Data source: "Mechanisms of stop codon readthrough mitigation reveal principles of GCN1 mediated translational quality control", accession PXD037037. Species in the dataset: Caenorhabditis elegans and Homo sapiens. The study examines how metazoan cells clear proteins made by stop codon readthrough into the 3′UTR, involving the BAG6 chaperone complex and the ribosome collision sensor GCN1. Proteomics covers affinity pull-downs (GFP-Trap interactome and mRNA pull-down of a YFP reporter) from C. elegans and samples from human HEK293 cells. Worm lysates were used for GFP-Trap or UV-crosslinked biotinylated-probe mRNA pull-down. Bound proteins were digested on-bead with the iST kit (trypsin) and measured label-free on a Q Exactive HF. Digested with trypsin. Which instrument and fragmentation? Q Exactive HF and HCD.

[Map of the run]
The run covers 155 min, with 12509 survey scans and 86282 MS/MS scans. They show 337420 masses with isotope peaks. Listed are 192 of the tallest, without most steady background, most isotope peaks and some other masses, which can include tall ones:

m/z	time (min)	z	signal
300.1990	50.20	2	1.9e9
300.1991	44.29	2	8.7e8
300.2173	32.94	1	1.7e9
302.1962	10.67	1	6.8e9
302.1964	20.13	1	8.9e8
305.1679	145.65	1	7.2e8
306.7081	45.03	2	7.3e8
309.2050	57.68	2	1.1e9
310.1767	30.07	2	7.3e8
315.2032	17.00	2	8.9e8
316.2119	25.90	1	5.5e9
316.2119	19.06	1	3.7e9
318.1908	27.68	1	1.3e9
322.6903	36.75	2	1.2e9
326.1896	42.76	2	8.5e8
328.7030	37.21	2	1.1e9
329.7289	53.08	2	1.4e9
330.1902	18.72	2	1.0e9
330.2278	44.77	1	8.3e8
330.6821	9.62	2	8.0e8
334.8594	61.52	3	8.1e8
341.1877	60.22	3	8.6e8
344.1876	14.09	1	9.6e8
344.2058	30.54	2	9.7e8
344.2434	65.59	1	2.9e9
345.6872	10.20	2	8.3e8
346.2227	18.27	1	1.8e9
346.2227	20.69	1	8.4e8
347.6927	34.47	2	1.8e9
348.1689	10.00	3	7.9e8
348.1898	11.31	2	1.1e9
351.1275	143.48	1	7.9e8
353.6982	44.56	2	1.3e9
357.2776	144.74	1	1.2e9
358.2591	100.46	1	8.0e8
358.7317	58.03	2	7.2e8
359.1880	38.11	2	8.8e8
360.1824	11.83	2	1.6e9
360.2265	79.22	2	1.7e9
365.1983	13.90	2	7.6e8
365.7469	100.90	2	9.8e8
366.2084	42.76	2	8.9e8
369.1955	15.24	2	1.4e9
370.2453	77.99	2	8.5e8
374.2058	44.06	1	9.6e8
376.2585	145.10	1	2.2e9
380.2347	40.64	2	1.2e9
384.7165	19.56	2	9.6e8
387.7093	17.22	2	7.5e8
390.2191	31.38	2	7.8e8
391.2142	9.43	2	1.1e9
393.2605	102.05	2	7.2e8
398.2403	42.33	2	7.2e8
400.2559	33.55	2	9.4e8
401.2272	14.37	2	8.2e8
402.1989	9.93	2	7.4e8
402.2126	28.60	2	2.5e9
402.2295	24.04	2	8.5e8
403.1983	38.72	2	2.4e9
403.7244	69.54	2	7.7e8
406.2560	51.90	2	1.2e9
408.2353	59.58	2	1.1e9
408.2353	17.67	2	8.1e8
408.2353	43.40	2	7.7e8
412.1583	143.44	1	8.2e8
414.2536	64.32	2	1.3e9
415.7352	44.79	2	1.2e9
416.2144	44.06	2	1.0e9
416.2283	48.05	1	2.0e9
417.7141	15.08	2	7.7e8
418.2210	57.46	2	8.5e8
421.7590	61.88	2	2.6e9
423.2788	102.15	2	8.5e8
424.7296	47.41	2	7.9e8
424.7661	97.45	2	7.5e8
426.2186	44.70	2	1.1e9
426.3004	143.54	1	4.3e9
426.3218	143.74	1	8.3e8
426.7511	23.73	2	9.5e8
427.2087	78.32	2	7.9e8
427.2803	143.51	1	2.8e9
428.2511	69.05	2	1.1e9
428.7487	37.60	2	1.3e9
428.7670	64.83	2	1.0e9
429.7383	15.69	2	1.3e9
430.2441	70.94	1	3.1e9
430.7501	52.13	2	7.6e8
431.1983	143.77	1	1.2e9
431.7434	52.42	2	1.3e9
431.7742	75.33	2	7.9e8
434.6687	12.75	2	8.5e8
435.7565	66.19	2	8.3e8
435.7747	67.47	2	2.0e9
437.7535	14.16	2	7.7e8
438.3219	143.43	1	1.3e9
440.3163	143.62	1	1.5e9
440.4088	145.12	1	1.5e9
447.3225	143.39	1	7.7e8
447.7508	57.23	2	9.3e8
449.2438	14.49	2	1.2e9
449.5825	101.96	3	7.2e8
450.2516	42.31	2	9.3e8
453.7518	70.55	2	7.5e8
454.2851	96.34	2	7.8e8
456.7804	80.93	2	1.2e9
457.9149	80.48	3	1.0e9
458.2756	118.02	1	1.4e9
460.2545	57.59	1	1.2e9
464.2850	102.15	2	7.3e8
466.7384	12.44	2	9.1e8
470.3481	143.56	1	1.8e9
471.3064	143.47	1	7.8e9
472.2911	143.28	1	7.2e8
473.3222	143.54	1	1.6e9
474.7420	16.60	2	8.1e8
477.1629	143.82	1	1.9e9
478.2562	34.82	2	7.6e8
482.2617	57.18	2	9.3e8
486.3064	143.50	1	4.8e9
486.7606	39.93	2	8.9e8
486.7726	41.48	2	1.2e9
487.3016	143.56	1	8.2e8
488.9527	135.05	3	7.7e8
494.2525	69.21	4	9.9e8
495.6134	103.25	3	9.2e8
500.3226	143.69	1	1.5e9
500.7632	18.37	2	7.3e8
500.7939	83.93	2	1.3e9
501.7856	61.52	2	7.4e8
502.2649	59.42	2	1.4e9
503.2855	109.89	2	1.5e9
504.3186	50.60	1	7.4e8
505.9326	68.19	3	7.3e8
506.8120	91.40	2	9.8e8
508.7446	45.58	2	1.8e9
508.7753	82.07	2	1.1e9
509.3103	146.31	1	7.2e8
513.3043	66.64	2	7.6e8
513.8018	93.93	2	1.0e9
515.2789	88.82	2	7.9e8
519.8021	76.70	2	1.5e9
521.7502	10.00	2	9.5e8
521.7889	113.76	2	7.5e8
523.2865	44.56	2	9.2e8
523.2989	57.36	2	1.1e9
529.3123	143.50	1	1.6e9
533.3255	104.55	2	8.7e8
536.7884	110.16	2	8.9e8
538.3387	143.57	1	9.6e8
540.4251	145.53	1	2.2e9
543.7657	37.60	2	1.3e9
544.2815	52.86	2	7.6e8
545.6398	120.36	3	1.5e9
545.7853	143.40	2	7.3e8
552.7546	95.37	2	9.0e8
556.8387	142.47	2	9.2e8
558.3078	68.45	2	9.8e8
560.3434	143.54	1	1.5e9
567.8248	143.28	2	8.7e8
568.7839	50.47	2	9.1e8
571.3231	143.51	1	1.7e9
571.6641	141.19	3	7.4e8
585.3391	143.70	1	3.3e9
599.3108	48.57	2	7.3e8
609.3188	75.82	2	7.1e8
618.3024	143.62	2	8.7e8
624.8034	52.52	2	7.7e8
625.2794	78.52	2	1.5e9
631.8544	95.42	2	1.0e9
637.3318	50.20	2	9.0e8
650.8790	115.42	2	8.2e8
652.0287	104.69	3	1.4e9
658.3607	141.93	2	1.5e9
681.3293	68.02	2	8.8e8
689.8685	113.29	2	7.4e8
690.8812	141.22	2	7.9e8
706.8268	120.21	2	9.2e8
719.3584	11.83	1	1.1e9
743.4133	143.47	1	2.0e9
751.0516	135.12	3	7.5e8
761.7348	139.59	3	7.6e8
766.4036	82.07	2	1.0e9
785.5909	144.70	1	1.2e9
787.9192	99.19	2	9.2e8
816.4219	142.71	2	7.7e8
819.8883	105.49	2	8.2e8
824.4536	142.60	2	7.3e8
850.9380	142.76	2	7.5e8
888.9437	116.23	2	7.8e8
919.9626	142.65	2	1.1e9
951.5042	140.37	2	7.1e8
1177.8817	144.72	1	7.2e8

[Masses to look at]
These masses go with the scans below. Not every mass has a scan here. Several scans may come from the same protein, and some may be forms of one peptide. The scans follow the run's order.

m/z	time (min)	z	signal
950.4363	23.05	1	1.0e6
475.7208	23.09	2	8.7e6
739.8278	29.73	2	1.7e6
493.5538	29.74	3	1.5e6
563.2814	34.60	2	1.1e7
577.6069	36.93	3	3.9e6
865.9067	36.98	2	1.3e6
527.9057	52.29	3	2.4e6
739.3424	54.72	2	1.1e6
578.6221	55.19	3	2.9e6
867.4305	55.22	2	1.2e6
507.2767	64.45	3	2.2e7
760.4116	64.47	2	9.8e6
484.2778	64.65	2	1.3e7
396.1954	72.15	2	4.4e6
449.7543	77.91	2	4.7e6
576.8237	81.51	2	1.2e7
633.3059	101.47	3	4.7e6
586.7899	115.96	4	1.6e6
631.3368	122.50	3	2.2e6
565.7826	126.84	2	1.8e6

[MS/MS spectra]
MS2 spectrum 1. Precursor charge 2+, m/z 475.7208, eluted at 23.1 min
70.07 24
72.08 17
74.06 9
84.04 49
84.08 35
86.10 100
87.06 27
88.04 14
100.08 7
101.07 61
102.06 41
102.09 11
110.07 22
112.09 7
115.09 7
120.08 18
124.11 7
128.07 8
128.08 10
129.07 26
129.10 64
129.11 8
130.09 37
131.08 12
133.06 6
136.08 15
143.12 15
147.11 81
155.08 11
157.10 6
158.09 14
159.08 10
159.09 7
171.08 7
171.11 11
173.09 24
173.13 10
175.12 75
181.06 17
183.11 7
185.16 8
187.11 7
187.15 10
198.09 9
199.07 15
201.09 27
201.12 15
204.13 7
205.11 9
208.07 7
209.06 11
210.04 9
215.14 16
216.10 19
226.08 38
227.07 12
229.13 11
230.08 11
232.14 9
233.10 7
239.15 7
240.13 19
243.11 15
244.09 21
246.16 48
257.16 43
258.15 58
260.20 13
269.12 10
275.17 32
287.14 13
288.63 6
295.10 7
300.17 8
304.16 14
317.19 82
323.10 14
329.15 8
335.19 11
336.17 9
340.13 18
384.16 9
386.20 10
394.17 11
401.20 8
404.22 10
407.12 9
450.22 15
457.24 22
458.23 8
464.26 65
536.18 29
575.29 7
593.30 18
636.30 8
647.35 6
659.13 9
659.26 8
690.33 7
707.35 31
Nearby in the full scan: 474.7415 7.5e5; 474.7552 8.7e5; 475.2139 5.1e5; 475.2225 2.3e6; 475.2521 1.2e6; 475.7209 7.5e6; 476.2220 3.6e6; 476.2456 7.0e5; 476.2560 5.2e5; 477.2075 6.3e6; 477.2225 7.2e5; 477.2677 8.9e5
Peptide candidates:
#1 ENNEFAAR (0.99)
From: histone acetyltransferase (cbp-3, Q7JMS5)
Fragment matches:
  84.04 immonium E-H2O
  87.06 immonium N
  102.06 a1
  112.09 immonium R-NH3
  120.08 immonium F
  129.11 immonium R
  158.09 y1-NH3
  175.12 y1
  216.10 a2
  226.08 b2-H2O
  227.07 b2-NH3
  229.13 y2-NH3
  244.09 b2
  246.16 y2
  300.17 y3-NH3
  317.19 y3
  340.13 b3-H2O
  464.26 y4
  575.29 y5-H2O
  593.30 y5
  690.33 y6-NH3
  707.35 y6

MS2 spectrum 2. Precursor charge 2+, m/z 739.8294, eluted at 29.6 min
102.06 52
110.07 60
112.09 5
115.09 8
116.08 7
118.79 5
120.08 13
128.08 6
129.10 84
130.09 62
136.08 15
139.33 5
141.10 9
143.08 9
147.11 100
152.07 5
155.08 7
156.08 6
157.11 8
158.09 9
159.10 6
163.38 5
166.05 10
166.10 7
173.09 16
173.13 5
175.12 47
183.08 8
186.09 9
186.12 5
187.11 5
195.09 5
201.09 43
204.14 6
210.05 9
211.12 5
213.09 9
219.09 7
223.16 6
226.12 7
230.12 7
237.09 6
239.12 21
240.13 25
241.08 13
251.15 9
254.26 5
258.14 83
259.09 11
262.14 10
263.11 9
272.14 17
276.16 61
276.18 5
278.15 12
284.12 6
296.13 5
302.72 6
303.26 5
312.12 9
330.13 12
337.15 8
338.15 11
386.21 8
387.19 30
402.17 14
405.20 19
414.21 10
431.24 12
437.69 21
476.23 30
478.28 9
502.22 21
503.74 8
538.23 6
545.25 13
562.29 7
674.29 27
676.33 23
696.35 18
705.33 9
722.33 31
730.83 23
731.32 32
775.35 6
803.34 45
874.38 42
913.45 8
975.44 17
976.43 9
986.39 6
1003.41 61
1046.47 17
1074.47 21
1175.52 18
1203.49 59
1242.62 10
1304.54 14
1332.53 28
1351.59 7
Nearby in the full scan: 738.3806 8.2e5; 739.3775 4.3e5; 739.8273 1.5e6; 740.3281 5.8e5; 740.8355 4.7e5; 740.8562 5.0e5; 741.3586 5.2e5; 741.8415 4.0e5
Peptide candidates:
#1 RDAAMEEAEAEEK (0.99)
From: Probable Hsp90 co-chaperone cdc37 (cdc-37, O02108)
Fragment matches:
  102.06 immonium E
  112.09 immonium R-NH3
  115.09 internal AA-CO
  129.10 y1-H2O
  130.09 y1-NH3
  143.08 internal AA
  147.11 y1
  173.09 internal EA-CO
  183.08 internal EA-H2O
  201.09 internal EA
  241.08 internal EE-H2O
  258.14 y2-H2O
  259.09 internal EE
  272.14 b2
  276.16 y2
  312.12 internal EEA-H2O
  330.13 internal EEA
  386.21 a4
  387.19 y3-H2O
  402.17 b7++
  405.20 y3
  414.21 b4
  437.69 b8++
  476.23 y4
  502.22 b9++
  545.25 b5
  674.29 b6
  730.83 p-H2O++
  731.32 p-NH3++
  775.35 a7
  803.34 b7
  874.38 b8
  986.39 b9-NH3
  1003.41 b9
  1046.47 a10
  1074.47 b10
  1203.49 b11
  1304.54 y12-H2O
  1332.53 b12

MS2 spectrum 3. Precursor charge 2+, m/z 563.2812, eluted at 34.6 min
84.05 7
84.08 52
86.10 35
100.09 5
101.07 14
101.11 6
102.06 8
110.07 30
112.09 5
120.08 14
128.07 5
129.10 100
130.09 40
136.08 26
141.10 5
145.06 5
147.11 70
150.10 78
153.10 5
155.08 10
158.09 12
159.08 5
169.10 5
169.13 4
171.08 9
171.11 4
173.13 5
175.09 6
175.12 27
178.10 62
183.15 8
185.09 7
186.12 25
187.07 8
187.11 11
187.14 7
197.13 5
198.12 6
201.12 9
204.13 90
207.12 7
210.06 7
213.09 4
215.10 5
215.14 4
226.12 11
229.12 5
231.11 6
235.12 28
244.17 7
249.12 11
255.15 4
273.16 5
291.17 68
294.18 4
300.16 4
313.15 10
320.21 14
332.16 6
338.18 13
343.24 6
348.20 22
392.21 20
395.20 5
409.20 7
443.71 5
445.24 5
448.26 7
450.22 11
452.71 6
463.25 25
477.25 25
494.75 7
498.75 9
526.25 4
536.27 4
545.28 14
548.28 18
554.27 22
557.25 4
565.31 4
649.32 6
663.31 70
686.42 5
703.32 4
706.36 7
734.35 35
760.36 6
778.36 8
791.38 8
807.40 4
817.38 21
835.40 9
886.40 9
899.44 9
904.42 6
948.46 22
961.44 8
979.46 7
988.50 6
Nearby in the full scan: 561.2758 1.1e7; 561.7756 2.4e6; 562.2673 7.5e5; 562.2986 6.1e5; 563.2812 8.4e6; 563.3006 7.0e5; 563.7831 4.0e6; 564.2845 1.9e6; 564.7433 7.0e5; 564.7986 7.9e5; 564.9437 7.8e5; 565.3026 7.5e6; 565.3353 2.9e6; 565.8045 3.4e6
Peptide candidates: none found

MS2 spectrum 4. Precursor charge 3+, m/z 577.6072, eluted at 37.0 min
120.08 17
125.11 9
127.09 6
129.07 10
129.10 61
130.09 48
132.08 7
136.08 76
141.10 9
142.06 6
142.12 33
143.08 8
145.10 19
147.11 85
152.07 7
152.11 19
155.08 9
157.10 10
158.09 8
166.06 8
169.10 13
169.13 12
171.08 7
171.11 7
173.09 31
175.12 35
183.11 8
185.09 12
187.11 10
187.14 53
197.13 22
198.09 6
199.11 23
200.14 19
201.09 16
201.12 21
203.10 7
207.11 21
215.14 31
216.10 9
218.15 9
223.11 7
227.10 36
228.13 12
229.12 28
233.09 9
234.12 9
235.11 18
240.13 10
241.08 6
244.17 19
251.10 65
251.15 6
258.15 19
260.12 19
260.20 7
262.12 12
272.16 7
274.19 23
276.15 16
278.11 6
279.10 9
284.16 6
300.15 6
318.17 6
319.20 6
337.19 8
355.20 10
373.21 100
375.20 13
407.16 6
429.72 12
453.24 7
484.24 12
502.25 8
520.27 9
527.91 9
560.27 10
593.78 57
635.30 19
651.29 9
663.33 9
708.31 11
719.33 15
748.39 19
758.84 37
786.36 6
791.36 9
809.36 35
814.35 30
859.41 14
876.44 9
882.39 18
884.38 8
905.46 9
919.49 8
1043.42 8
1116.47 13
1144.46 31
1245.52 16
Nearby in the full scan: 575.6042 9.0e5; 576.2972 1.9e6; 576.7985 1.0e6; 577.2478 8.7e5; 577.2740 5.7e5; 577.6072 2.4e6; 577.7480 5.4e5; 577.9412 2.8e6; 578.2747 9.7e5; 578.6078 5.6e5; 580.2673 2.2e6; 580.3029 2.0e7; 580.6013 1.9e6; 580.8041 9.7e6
Peptide candidates:
#1 LTTNDGPRNEMEPEK (0.99)
From: Coronin-7 (pod-1, K8ESK9)
Fragment matches:
  129.10 y1-H2O
  130.09 y1-NH3
  147.11 y1
  187.11 y3++
  187.14 a2
  197.13 b2-H2O
  215.14 b2
  258.15 y2-H2O
  276.15 y2
  355.20 y3-H2O
  373.21 y3
  484.24 y4-H2O
  502.25 y4
  593.78 y10++
  651.29 y11++
  708.31 y12++
  719.33 b13-H2O++
  758.84 y13++
  809.36 y14++

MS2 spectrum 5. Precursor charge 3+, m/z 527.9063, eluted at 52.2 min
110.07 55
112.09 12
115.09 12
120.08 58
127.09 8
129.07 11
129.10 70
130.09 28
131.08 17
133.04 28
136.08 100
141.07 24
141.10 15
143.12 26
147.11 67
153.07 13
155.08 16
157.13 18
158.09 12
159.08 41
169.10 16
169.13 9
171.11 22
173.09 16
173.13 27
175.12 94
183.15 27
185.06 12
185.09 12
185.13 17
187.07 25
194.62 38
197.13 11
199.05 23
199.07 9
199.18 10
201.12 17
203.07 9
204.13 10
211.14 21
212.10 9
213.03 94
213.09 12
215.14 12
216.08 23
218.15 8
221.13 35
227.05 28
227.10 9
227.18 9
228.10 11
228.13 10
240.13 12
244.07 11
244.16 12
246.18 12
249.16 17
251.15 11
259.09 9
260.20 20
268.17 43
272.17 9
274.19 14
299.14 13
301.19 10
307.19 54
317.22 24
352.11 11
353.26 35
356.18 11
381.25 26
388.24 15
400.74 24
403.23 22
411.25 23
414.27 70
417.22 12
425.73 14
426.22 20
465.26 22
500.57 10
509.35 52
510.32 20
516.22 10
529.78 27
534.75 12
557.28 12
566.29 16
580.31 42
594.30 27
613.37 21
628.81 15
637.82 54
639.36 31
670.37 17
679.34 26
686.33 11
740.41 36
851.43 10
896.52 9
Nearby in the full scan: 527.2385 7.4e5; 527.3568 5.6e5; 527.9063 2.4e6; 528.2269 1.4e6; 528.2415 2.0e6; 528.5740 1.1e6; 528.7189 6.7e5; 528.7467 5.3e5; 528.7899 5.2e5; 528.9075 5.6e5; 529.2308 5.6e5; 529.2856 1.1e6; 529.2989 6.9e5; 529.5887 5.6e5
Peptide candidates:
#1 C[+57.0215]M[+15.9949]DTEEILADGRR (0.99)
From: sphinganine-1-phosphate aldolase (spl-3, Q966E7)
Fragment matches:
  112.09 immonium R-NH3
  133.04 a1
  158.09 y1-NH3
  175.12 y1
  194.62 y3++
  244.07 b2-CH4SO
  388.24 y3
  400.74 y7++
  465.26 y8++
  529.78 y9++
  557.28 y5-NH3
  580.31 y10++
  628.81 y11-H2O++
  637.82 y11++
  670.37 y6-NH3

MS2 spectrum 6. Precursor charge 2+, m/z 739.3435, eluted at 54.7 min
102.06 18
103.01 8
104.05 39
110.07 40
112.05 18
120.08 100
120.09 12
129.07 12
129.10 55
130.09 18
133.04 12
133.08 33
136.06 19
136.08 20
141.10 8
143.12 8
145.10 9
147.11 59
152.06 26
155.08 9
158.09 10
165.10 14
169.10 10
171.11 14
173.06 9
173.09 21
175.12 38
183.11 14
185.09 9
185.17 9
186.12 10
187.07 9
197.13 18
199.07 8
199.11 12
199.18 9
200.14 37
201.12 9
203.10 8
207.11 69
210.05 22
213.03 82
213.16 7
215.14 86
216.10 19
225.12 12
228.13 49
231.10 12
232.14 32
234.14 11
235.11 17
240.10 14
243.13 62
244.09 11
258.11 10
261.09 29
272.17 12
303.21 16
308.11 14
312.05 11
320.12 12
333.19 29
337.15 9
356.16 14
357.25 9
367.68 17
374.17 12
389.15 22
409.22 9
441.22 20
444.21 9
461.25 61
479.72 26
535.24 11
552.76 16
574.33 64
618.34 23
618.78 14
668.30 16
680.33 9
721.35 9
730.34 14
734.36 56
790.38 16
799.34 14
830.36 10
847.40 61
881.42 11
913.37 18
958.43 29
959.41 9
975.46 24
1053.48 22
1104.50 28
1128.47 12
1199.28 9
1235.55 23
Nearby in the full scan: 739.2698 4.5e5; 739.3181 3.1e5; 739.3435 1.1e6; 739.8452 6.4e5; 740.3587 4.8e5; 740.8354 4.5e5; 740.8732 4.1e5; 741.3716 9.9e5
Peptide candidates:
#1 ELMEQGGDWERK (0.99)
From: 26S proteasome non-ATPase regulatory subunit 6 (rpn-7, Q20585)
Fragment matches:
  102.06 a1
  104.05 immonium M
  129.10 y1-H2O
  130.09 y1-NH3
  147.11 y1
  215.14 a2
  225.12 b2-H2O
  243.13 b2
  303.21 y2
  356.16 b3-H2O
  374.17 b3
  389.15 internal MEQ
  479.72 y8-NH3++
  552.76 y9++
  618.34 y4
  730.34 p-H2O++
  790.38 y6
  847.40 y7
  958.43 y8-NH3
  975.46 y8
  1104.50 y9
  1235.55 y10

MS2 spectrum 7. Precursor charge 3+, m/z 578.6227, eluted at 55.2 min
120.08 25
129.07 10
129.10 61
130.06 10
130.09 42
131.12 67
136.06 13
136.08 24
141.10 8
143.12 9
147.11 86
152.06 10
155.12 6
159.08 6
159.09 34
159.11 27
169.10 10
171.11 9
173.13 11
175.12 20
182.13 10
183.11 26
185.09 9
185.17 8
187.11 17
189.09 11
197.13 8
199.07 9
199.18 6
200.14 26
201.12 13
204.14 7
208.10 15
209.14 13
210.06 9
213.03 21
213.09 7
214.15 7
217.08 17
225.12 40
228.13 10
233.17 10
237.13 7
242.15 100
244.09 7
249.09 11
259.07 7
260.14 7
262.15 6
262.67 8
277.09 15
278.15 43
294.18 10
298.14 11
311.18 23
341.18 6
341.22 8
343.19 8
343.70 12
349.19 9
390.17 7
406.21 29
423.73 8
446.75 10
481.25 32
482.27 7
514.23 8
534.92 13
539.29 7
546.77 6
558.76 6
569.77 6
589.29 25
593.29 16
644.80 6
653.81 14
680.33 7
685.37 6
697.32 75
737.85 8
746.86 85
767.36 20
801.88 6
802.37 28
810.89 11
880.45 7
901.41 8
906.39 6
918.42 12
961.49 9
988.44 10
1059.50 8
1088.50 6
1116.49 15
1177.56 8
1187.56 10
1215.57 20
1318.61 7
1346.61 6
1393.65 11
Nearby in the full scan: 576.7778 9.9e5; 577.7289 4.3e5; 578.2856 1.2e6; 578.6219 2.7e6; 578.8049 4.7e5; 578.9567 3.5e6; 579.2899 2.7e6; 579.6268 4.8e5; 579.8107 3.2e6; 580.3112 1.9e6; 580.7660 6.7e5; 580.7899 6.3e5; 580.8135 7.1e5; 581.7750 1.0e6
Peptide candidates:
#1 IQVSETDDRANVGAMK (0.99)
From: sphinganine-1-phosphate aldolase (spl-3, Q966E7)
Fragment matches:
  129.07 internal GA
  129.10 y1-H2O
  130.09 y1-NH3
  147.11 y1
  159.11 internal VS-CO
  169.10 internal VS-H2O
  187.11 internal VS
  189.09 internal SE-CO
  199.07 internal SE-H2O
  200.14 internal QV-CO
  214.15 a2
  217.08 internal SE
  225.12 b2-NH3
  228.13 internal QV
  242.15 b2
  260.14 y2-H2O
  278.15 y2
  341.22 b3
  349.19 y3
  406.21 y4
  423.73 y8++
  481.25 y9++
  589.29 y11++
  644.80 y12-H2O++
  653.81 y12++
  697.32 y13++
  737.85 y14-H2O++
  746.86 y14++
  801.88 y15-H2O++
  802.37 y15-NH3++
  810.89 y15++
  961.49 y9
  1177.56 y11
  1393.65 y13

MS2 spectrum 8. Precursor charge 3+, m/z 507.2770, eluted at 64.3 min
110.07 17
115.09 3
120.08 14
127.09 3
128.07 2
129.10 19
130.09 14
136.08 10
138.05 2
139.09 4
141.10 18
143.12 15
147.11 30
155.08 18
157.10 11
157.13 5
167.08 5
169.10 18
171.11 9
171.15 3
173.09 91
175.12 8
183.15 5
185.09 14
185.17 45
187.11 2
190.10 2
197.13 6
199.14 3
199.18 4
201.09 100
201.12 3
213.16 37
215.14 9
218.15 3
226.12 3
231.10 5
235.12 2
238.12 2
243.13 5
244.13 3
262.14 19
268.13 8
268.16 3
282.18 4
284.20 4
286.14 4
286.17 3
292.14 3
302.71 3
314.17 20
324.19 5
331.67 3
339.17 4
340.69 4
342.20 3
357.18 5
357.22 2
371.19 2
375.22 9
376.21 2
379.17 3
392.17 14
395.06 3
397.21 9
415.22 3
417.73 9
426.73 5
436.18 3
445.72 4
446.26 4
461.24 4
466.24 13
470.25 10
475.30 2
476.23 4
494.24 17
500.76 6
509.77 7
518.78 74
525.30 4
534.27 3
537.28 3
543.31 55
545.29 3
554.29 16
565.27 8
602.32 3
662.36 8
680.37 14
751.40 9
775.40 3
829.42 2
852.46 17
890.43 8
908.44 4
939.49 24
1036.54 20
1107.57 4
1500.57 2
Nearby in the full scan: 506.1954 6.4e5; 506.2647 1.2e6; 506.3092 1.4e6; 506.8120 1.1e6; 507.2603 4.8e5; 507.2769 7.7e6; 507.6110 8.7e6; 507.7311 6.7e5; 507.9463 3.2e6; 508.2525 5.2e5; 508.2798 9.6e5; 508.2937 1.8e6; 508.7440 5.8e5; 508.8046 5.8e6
Peptide candidates:
#1 AEIVAPSTAHPALDK (0.99)
From: sphinganine-1-phosphate aldolase (spl-3, Q966E7)
Fragment matches:
  110.07 immonium H
  129.10 y1-H2O
  130.09 y1-NH3
  141.10 internal AP-CO
  143.12 internal VA-CO
  147.11 y1
  157.10 internal PS-CO
  167.08 internal PS-H2O
  169.10 internal AP
  171.11 internal VA
  173.09 a2
  185.09 internal PS
  185.17 internal IV-CO
  201.09 b2
  213.16 internal IV
  215.14 internal EI-CO
  235.12 internal HP
  243.13 internal EI
  244.13 y2-H2O
  262.14 y2
  268.13 internal PST-H2O
  268.16 internal VAP
  282.18 internal PAL
  284.20 internal IVA
  286.14 internal PST
  286.17 a3
  314.17 b3
  324.19 internal EIV-H2O
  340.69 y6++
  342.20 internal EIV
  357.18 internal APST
  375.22 y3
  376.21 y7++
  417.73 y8-H2O++
  426.73 y8++
  446.26 y4
  461.24 y9-H2O++
  470.25 y9++
  509.77 y10-H2O++
  518.78 y10++
  525.30 y5-H2O
  543.31 y5
  545.29 y11-H2O++
  554.29 y11++
  680.37 y6
  852.46 y8
  939.49 y9
  1036.54 y10
  1107.57 y11

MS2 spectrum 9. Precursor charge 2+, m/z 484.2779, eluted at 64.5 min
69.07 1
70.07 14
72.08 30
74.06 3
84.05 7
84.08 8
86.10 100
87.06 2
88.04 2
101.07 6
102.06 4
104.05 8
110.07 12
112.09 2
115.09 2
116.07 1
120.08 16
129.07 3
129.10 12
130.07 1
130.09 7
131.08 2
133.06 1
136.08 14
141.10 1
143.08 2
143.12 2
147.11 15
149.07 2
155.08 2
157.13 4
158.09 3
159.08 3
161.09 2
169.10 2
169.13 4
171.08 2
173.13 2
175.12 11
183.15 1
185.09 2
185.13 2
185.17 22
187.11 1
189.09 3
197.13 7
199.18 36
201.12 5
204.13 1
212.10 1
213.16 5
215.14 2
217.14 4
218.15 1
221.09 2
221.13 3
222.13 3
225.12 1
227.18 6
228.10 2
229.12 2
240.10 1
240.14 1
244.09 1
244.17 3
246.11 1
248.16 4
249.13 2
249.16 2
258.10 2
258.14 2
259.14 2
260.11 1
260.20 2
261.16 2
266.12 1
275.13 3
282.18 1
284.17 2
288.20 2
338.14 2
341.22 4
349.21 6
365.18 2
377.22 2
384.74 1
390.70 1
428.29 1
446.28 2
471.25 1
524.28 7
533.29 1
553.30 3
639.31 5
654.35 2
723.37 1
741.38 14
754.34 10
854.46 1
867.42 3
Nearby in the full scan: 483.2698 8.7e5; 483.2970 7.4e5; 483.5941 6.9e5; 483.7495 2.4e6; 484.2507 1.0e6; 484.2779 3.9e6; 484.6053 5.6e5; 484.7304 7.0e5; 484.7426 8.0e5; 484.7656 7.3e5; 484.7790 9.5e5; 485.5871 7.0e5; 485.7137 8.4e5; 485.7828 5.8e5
Peptide candidates:
#1 LISTGFTTK (0.99)
From: Coronin-7 (pod-1, K8ESK9)
Fragment matches:
  74.06 immonium T
  84.08 immonium K-NH3
  86.10 immonium L/I
  120.08 immonium F
  129.10 y1-H2O
  130.09 y1-NH3
  147.11 y1
  199.18 a2
  227.18 b2
  228.10 internal STG-H2O
  246.11 internal STG
  248.16 y2
  349.21 y3
  553.30 y5
  654.35 y6
  723.37 y7-H2O
  741.38 y7
  854.46 y8
Further peaks fit a co-eluting peptide: VLDDFTTR, 2+, precursor 483.75. Ions: y1 175.12, b2 213.16, y3 377.22, y4 524.28, y5 639.31, y6 754.34, y7 867.42

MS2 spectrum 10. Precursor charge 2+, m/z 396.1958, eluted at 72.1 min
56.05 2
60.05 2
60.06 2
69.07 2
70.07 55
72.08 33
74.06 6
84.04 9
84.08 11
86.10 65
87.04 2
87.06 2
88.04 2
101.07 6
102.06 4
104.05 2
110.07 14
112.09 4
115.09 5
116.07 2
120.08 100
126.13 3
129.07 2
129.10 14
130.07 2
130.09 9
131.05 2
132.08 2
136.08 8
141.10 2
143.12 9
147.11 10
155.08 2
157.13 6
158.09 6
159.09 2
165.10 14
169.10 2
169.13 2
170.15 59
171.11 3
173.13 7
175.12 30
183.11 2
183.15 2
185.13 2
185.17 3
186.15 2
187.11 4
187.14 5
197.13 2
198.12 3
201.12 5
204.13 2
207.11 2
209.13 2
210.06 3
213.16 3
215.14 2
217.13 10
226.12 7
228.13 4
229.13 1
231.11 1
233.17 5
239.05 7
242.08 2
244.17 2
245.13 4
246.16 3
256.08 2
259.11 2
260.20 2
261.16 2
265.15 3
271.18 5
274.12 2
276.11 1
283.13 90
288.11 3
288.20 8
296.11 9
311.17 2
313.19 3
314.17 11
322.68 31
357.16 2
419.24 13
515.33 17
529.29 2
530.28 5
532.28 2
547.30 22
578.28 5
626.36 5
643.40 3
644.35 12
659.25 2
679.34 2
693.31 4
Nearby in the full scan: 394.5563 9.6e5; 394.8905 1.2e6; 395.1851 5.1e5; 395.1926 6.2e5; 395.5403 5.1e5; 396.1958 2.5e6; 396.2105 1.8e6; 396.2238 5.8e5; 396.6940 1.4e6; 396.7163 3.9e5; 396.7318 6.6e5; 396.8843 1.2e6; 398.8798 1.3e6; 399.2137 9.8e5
Peptide candidates: no confident match

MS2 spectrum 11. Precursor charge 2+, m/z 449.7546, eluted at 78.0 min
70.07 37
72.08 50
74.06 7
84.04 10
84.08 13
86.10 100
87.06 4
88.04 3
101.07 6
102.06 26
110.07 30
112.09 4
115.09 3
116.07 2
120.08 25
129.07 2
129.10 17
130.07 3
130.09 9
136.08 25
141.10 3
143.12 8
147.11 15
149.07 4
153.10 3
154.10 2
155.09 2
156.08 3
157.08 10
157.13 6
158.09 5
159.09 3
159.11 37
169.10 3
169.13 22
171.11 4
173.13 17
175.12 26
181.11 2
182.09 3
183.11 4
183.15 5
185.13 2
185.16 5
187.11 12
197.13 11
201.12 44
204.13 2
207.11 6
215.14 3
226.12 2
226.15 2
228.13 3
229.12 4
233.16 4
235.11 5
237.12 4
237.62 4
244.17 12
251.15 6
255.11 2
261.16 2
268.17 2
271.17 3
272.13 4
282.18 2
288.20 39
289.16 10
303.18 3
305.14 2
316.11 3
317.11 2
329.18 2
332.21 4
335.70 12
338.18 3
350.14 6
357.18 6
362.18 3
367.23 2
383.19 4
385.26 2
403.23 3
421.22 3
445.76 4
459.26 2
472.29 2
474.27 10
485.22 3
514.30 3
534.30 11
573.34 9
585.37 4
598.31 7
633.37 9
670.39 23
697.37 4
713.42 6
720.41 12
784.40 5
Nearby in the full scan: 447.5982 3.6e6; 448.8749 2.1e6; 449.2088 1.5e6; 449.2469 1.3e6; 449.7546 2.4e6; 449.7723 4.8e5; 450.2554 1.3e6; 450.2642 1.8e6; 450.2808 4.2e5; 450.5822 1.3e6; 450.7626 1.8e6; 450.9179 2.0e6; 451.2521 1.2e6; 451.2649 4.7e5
Peptide candidates:
#1 LSVLM[+15.9949]YR via the M+1 peak (0.80)
From: sphinganine-1-phosphate aldolase (spl-3, Q966E7), if the peptide is right
Fragment matches:
  72.08 immonium V
  86.10 immonium L/I
  112.09 immonium R-NH3
  136.08 immonium Y
  158.09 y1-NH3
  173.13 a2
  175.12 y1
  183.11 b2-H2O
  201.12 b2
  282.18 b3-H2O
  338.18 y2
  421.22 y3-CH4SO
  485.22 y3
  534.30 y4-CH4SO
  598.31 y4
  633.37 y5-CH4SO
  697.37 y5
  720.41 y6-CH4SO
  784.40 y6

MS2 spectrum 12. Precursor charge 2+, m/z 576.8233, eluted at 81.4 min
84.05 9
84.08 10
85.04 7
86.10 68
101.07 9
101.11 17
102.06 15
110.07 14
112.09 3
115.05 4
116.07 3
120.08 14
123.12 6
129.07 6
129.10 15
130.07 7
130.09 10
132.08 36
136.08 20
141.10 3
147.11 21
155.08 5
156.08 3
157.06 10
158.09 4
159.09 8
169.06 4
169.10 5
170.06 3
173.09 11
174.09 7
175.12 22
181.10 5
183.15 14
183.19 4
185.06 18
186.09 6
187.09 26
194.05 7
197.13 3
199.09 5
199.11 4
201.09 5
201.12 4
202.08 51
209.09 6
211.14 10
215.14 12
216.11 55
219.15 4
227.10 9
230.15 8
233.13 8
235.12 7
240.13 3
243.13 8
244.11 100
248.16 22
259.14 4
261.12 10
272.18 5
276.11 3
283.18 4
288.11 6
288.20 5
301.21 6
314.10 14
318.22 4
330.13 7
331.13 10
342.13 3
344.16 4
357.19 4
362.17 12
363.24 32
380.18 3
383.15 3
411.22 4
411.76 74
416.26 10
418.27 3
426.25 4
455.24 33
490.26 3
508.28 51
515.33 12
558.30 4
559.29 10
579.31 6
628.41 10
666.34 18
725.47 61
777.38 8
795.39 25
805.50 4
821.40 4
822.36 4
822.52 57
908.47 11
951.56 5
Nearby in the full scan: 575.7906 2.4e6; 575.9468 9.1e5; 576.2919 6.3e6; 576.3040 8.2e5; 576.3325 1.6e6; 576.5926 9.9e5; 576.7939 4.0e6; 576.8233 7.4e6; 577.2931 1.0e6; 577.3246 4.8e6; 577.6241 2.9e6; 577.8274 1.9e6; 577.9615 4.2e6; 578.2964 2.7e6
Peptide candidates:
#1 SNEPPLVQIR (0.99)
From: sphinganine-1-phosphate aldolase (spl-3, Q966E7)
Fragment matches:
  84.05 immonium E-H2O
  86.10 immonium L/I
  101.07 immonium Q
  102.06 immonium E
  112.09 immonium R-NH3
  158.09 y1-NH3
  174.09 a2
  175.12 y1
  185.06 b2-NH3
  202.08 b2
  288.20 y2
  314.10 b3-NH3
  331.13 b3
  363.24 y6++
  411.76 y7++
  416.26 y3
  515.33 y4
  628.41 y5
  725.47 y6
  805.50 y7-NH3
  822.52 y7
  951.56 y8
Further peaks fit a co-eluting peptide: GWIESAPYTK, 2+, precursor 576.29. Ions: y1 147.11, b2 244.11, y2 248.16, b3 357.19, y3 411.22, y4 508.28, y5 579.31, y6 666.34, y7 795.39, y8 908.47

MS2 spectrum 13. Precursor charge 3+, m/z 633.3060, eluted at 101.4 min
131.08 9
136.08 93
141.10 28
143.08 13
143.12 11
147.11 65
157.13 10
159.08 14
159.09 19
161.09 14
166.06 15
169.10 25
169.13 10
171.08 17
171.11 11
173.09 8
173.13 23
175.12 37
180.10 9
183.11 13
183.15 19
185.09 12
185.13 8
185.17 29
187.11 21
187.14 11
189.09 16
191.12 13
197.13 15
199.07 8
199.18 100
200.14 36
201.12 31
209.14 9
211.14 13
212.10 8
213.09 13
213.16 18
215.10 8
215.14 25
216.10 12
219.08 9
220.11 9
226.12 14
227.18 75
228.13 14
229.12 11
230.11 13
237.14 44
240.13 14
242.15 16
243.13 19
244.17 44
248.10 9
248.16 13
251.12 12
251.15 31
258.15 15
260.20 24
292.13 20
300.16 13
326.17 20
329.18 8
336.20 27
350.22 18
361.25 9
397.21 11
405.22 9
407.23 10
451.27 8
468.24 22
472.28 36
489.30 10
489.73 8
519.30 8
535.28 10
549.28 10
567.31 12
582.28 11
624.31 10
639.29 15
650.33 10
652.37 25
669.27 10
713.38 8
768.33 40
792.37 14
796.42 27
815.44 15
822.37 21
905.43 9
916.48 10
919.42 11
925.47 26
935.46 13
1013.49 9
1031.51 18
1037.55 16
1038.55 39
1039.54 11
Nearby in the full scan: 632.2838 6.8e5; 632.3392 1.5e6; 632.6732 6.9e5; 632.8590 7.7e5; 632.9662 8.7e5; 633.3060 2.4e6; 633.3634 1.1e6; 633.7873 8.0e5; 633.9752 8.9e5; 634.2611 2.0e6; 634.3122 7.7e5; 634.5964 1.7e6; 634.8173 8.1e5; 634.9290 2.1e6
Peptide candidates:
#1 VHVMDGEVDTYYQLTK (0.99)
From: Coronin-7 (pod-1, K8ESK9)
Fragment matches:
  136.08 immonium Y
  147.11 y1
  209.14 a2
  237.14 b2
  248.16 y2
  336.20 b3
  361.25 y3
  472.28 y4-NH3
  489.30 y4
  582.28 b5
  639.29 b6
  652.37 y5
  768.33 b7
  815.44 y6
  916.48 y7
  1013.49 y8-H2O
  1031.51 y8

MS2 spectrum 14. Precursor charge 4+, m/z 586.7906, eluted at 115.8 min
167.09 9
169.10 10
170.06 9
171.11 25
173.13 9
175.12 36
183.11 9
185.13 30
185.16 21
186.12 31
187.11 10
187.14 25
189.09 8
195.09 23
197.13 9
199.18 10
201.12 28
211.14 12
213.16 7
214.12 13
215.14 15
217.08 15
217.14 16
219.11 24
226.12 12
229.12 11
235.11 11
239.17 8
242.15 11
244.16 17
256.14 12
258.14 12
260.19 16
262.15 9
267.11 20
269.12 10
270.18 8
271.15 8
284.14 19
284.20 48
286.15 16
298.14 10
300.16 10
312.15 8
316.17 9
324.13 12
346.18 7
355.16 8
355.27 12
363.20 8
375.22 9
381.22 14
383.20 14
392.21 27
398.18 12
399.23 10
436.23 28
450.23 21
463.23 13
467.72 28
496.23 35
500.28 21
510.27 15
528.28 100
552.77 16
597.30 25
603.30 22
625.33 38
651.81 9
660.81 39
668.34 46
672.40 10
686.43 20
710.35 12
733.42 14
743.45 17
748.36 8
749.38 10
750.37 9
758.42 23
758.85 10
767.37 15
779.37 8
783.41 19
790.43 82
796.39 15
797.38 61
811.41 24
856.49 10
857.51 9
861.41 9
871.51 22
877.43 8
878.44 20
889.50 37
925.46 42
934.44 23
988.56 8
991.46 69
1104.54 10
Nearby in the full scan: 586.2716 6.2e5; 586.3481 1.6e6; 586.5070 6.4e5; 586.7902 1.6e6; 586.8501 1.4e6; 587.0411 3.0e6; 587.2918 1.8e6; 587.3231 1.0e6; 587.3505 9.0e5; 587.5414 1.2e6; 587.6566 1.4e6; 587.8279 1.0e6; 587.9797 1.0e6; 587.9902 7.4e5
Peptide candidates:
#1 ERLEPWNVDTIGHEAFSTSR (0.99)
From: Probable Hsp90 co-chaperone cdc37 (cdc-37, O02108)
Fragment matches:
  167.09 internal GH-CO
  171.11 internal IG
  175.12 y1
  186.12 internal NV-CO
  187.14 internal TI-CO
  189.09 internal ST
  195.09 internal GH
  197.13 internal TI-H2O
  214.12 internal NV
  215.14 internal TI
  217.08 internal DT
  219.11 internal AF
  235.11 internal FS
  256.14 internal PW-CO
  262.15 y2
  269.12 b2-NH3
  284.14 internal PW
  286.15 b2
  312.15 y8+++
  324.13 internal GHE
  346.18 y3-NH3
  363.20 y3
  381.22 b3-H2O
  398.18 internal PWN
  399.23 b3
  450.23 y4
  463.23 b7++
  467.72 y8++
  496.23 y9++
  500.28 a4
  510.27 b4-H2O
  528.28 b4
  552.77 y10++
  597.30 y5
  603.30 y11++
  625.33 b5
  651.81 y12-H2O++
  660.81 y12++
  668.34 y6
  710.35 y13++
  758.85 y14-NH3++
  767.37 y14++
  779.37 y7-H2O
  783.41 a6
  797.38 y7
  811.41 b6
  925.46 b7
  934.44 y8
  991.46 y9
  1104.54 y10

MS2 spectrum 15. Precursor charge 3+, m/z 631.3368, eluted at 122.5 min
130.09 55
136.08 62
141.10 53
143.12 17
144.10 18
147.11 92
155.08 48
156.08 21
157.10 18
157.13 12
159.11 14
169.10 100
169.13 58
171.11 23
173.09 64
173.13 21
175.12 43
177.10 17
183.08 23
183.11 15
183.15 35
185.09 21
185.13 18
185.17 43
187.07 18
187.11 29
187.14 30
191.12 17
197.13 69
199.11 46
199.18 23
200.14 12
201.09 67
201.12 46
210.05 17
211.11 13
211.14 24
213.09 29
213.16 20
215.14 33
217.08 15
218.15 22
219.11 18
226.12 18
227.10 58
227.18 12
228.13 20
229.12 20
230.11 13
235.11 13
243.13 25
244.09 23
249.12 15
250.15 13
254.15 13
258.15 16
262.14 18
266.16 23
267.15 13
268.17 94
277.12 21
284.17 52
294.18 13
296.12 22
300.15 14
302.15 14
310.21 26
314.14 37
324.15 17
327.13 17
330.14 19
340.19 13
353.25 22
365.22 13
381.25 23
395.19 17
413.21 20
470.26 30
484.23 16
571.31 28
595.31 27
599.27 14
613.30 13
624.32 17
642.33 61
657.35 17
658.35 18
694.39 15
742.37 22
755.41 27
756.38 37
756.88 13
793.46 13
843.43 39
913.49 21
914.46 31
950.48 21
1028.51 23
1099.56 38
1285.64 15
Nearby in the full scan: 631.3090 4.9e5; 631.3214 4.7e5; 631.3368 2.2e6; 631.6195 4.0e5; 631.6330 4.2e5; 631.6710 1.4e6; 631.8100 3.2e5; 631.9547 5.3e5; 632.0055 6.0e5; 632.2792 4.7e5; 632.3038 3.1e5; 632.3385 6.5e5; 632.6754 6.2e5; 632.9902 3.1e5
Peptide candidates: no reliable match

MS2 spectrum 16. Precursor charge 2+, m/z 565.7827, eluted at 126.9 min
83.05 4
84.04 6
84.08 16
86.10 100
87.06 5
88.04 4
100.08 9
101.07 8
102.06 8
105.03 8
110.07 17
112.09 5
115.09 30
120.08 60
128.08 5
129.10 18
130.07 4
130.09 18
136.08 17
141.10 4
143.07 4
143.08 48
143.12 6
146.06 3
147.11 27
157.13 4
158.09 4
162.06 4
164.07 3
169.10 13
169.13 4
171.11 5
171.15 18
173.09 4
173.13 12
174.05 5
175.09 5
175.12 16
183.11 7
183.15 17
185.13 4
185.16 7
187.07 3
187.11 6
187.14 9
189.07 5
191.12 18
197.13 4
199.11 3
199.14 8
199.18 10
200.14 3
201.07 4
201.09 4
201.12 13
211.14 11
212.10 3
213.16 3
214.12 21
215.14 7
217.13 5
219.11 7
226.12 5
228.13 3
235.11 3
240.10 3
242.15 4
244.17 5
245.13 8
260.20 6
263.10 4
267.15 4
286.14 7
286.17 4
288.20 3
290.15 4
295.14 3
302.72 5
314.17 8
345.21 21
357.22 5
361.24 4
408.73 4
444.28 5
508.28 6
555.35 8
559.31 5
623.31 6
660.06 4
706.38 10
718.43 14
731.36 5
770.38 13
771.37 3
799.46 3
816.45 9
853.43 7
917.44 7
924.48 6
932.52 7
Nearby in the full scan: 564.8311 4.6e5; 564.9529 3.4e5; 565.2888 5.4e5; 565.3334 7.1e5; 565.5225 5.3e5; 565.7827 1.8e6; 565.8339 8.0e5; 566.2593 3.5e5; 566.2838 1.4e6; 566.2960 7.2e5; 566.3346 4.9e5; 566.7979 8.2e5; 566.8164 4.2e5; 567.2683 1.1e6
Peptide candidates:
#1 AAAFFDM[+15.9949]TIK (0.99)
From: sphinganine-1-phosphate aldolase (spl-3, Q966E7)
Fragment matches:
  84.08 immonium K-NH3
  86.10 immonium L/I
  88.04 immonium D
  115.09 a2
  120.08 immonium F
  129.10 y1-H2O
  130.09 y1-NH3
  143.08 b2
  147.11 y1
  214.12 b3
  260.20 y2
  290.15 internal AAF
  361.24 y3
  444.28 y4-CH4SO
  508.28 y4
  559.31 y5-CH4SO
  623.31 y5
  770.38 y6
  917.44 y7
  924.48 y8-CH4SO

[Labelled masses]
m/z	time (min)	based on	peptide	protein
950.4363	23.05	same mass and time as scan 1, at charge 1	ENNEFAAR	cbp-3
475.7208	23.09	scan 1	ENNEFAAR	cbp-3
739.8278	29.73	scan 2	RDAAMEEAEAEEK	cdc-37
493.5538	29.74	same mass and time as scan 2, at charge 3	RDAAMEEAEAEEK	cdc-37
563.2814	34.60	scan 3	not assigned	-
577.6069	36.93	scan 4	LTTNDGPRNEMEPEK	pod-1
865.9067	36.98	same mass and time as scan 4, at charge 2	LTTNDGPRNEMEPEK	pod-1
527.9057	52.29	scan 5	C[+57.0215]M[+15.9949]DTEEILADGRR	spl-3
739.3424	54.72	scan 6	ELMEQGGDWERK	rpn-7
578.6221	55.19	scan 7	IQVSETDDRANVGAMK	spl-3
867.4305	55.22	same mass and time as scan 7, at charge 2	IQVSETDDRANVGAMK	spl-3
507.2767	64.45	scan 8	AEIVAPSTAHPALDK	spl-3
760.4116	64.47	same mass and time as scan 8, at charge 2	AEIVAPSTAHPALDK	spl-3
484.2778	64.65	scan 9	LISTGFTTK	pod-1
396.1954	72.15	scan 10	not assigned	-
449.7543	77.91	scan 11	LSVLM[+15.9949]YR via the M+1 peak (uncertain)	spl-3, if the peptide is right
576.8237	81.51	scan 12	SNEPPLVQIR	spl-3
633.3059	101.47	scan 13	VHVMDGEVDTYYQLTK	pod-1
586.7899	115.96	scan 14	ERLEPWNVDTIGHEAFSTSR	cdc-37
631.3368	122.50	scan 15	not assigned	-
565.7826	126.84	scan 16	AAAFFDM[+15.9949]TIK	spl-3

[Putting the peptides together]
- Scans 2 and 14: 2 peptides of Probable Hsp90 co-chaperone cdc37 (cdc-37, O02108). These scans cover residues 105-124 and 272-284 of its 370 residues.
- Scans 4, 9 and 13: 3 peptides of Coronin-7 (pod-1, K8ESK9). These scans cover residues 273-281, 366-381 and 702-716 of its 1136 residues.
- Scans 5, 7, 8, 12 and 16: 5 peptides of sphinganine-1-phosphate aldolase (spl-3, Q966E7). These scans cover residues 60-69, 118-130, 228-252 and 254-269 of its 606 residues. Scan 11 may belong here too.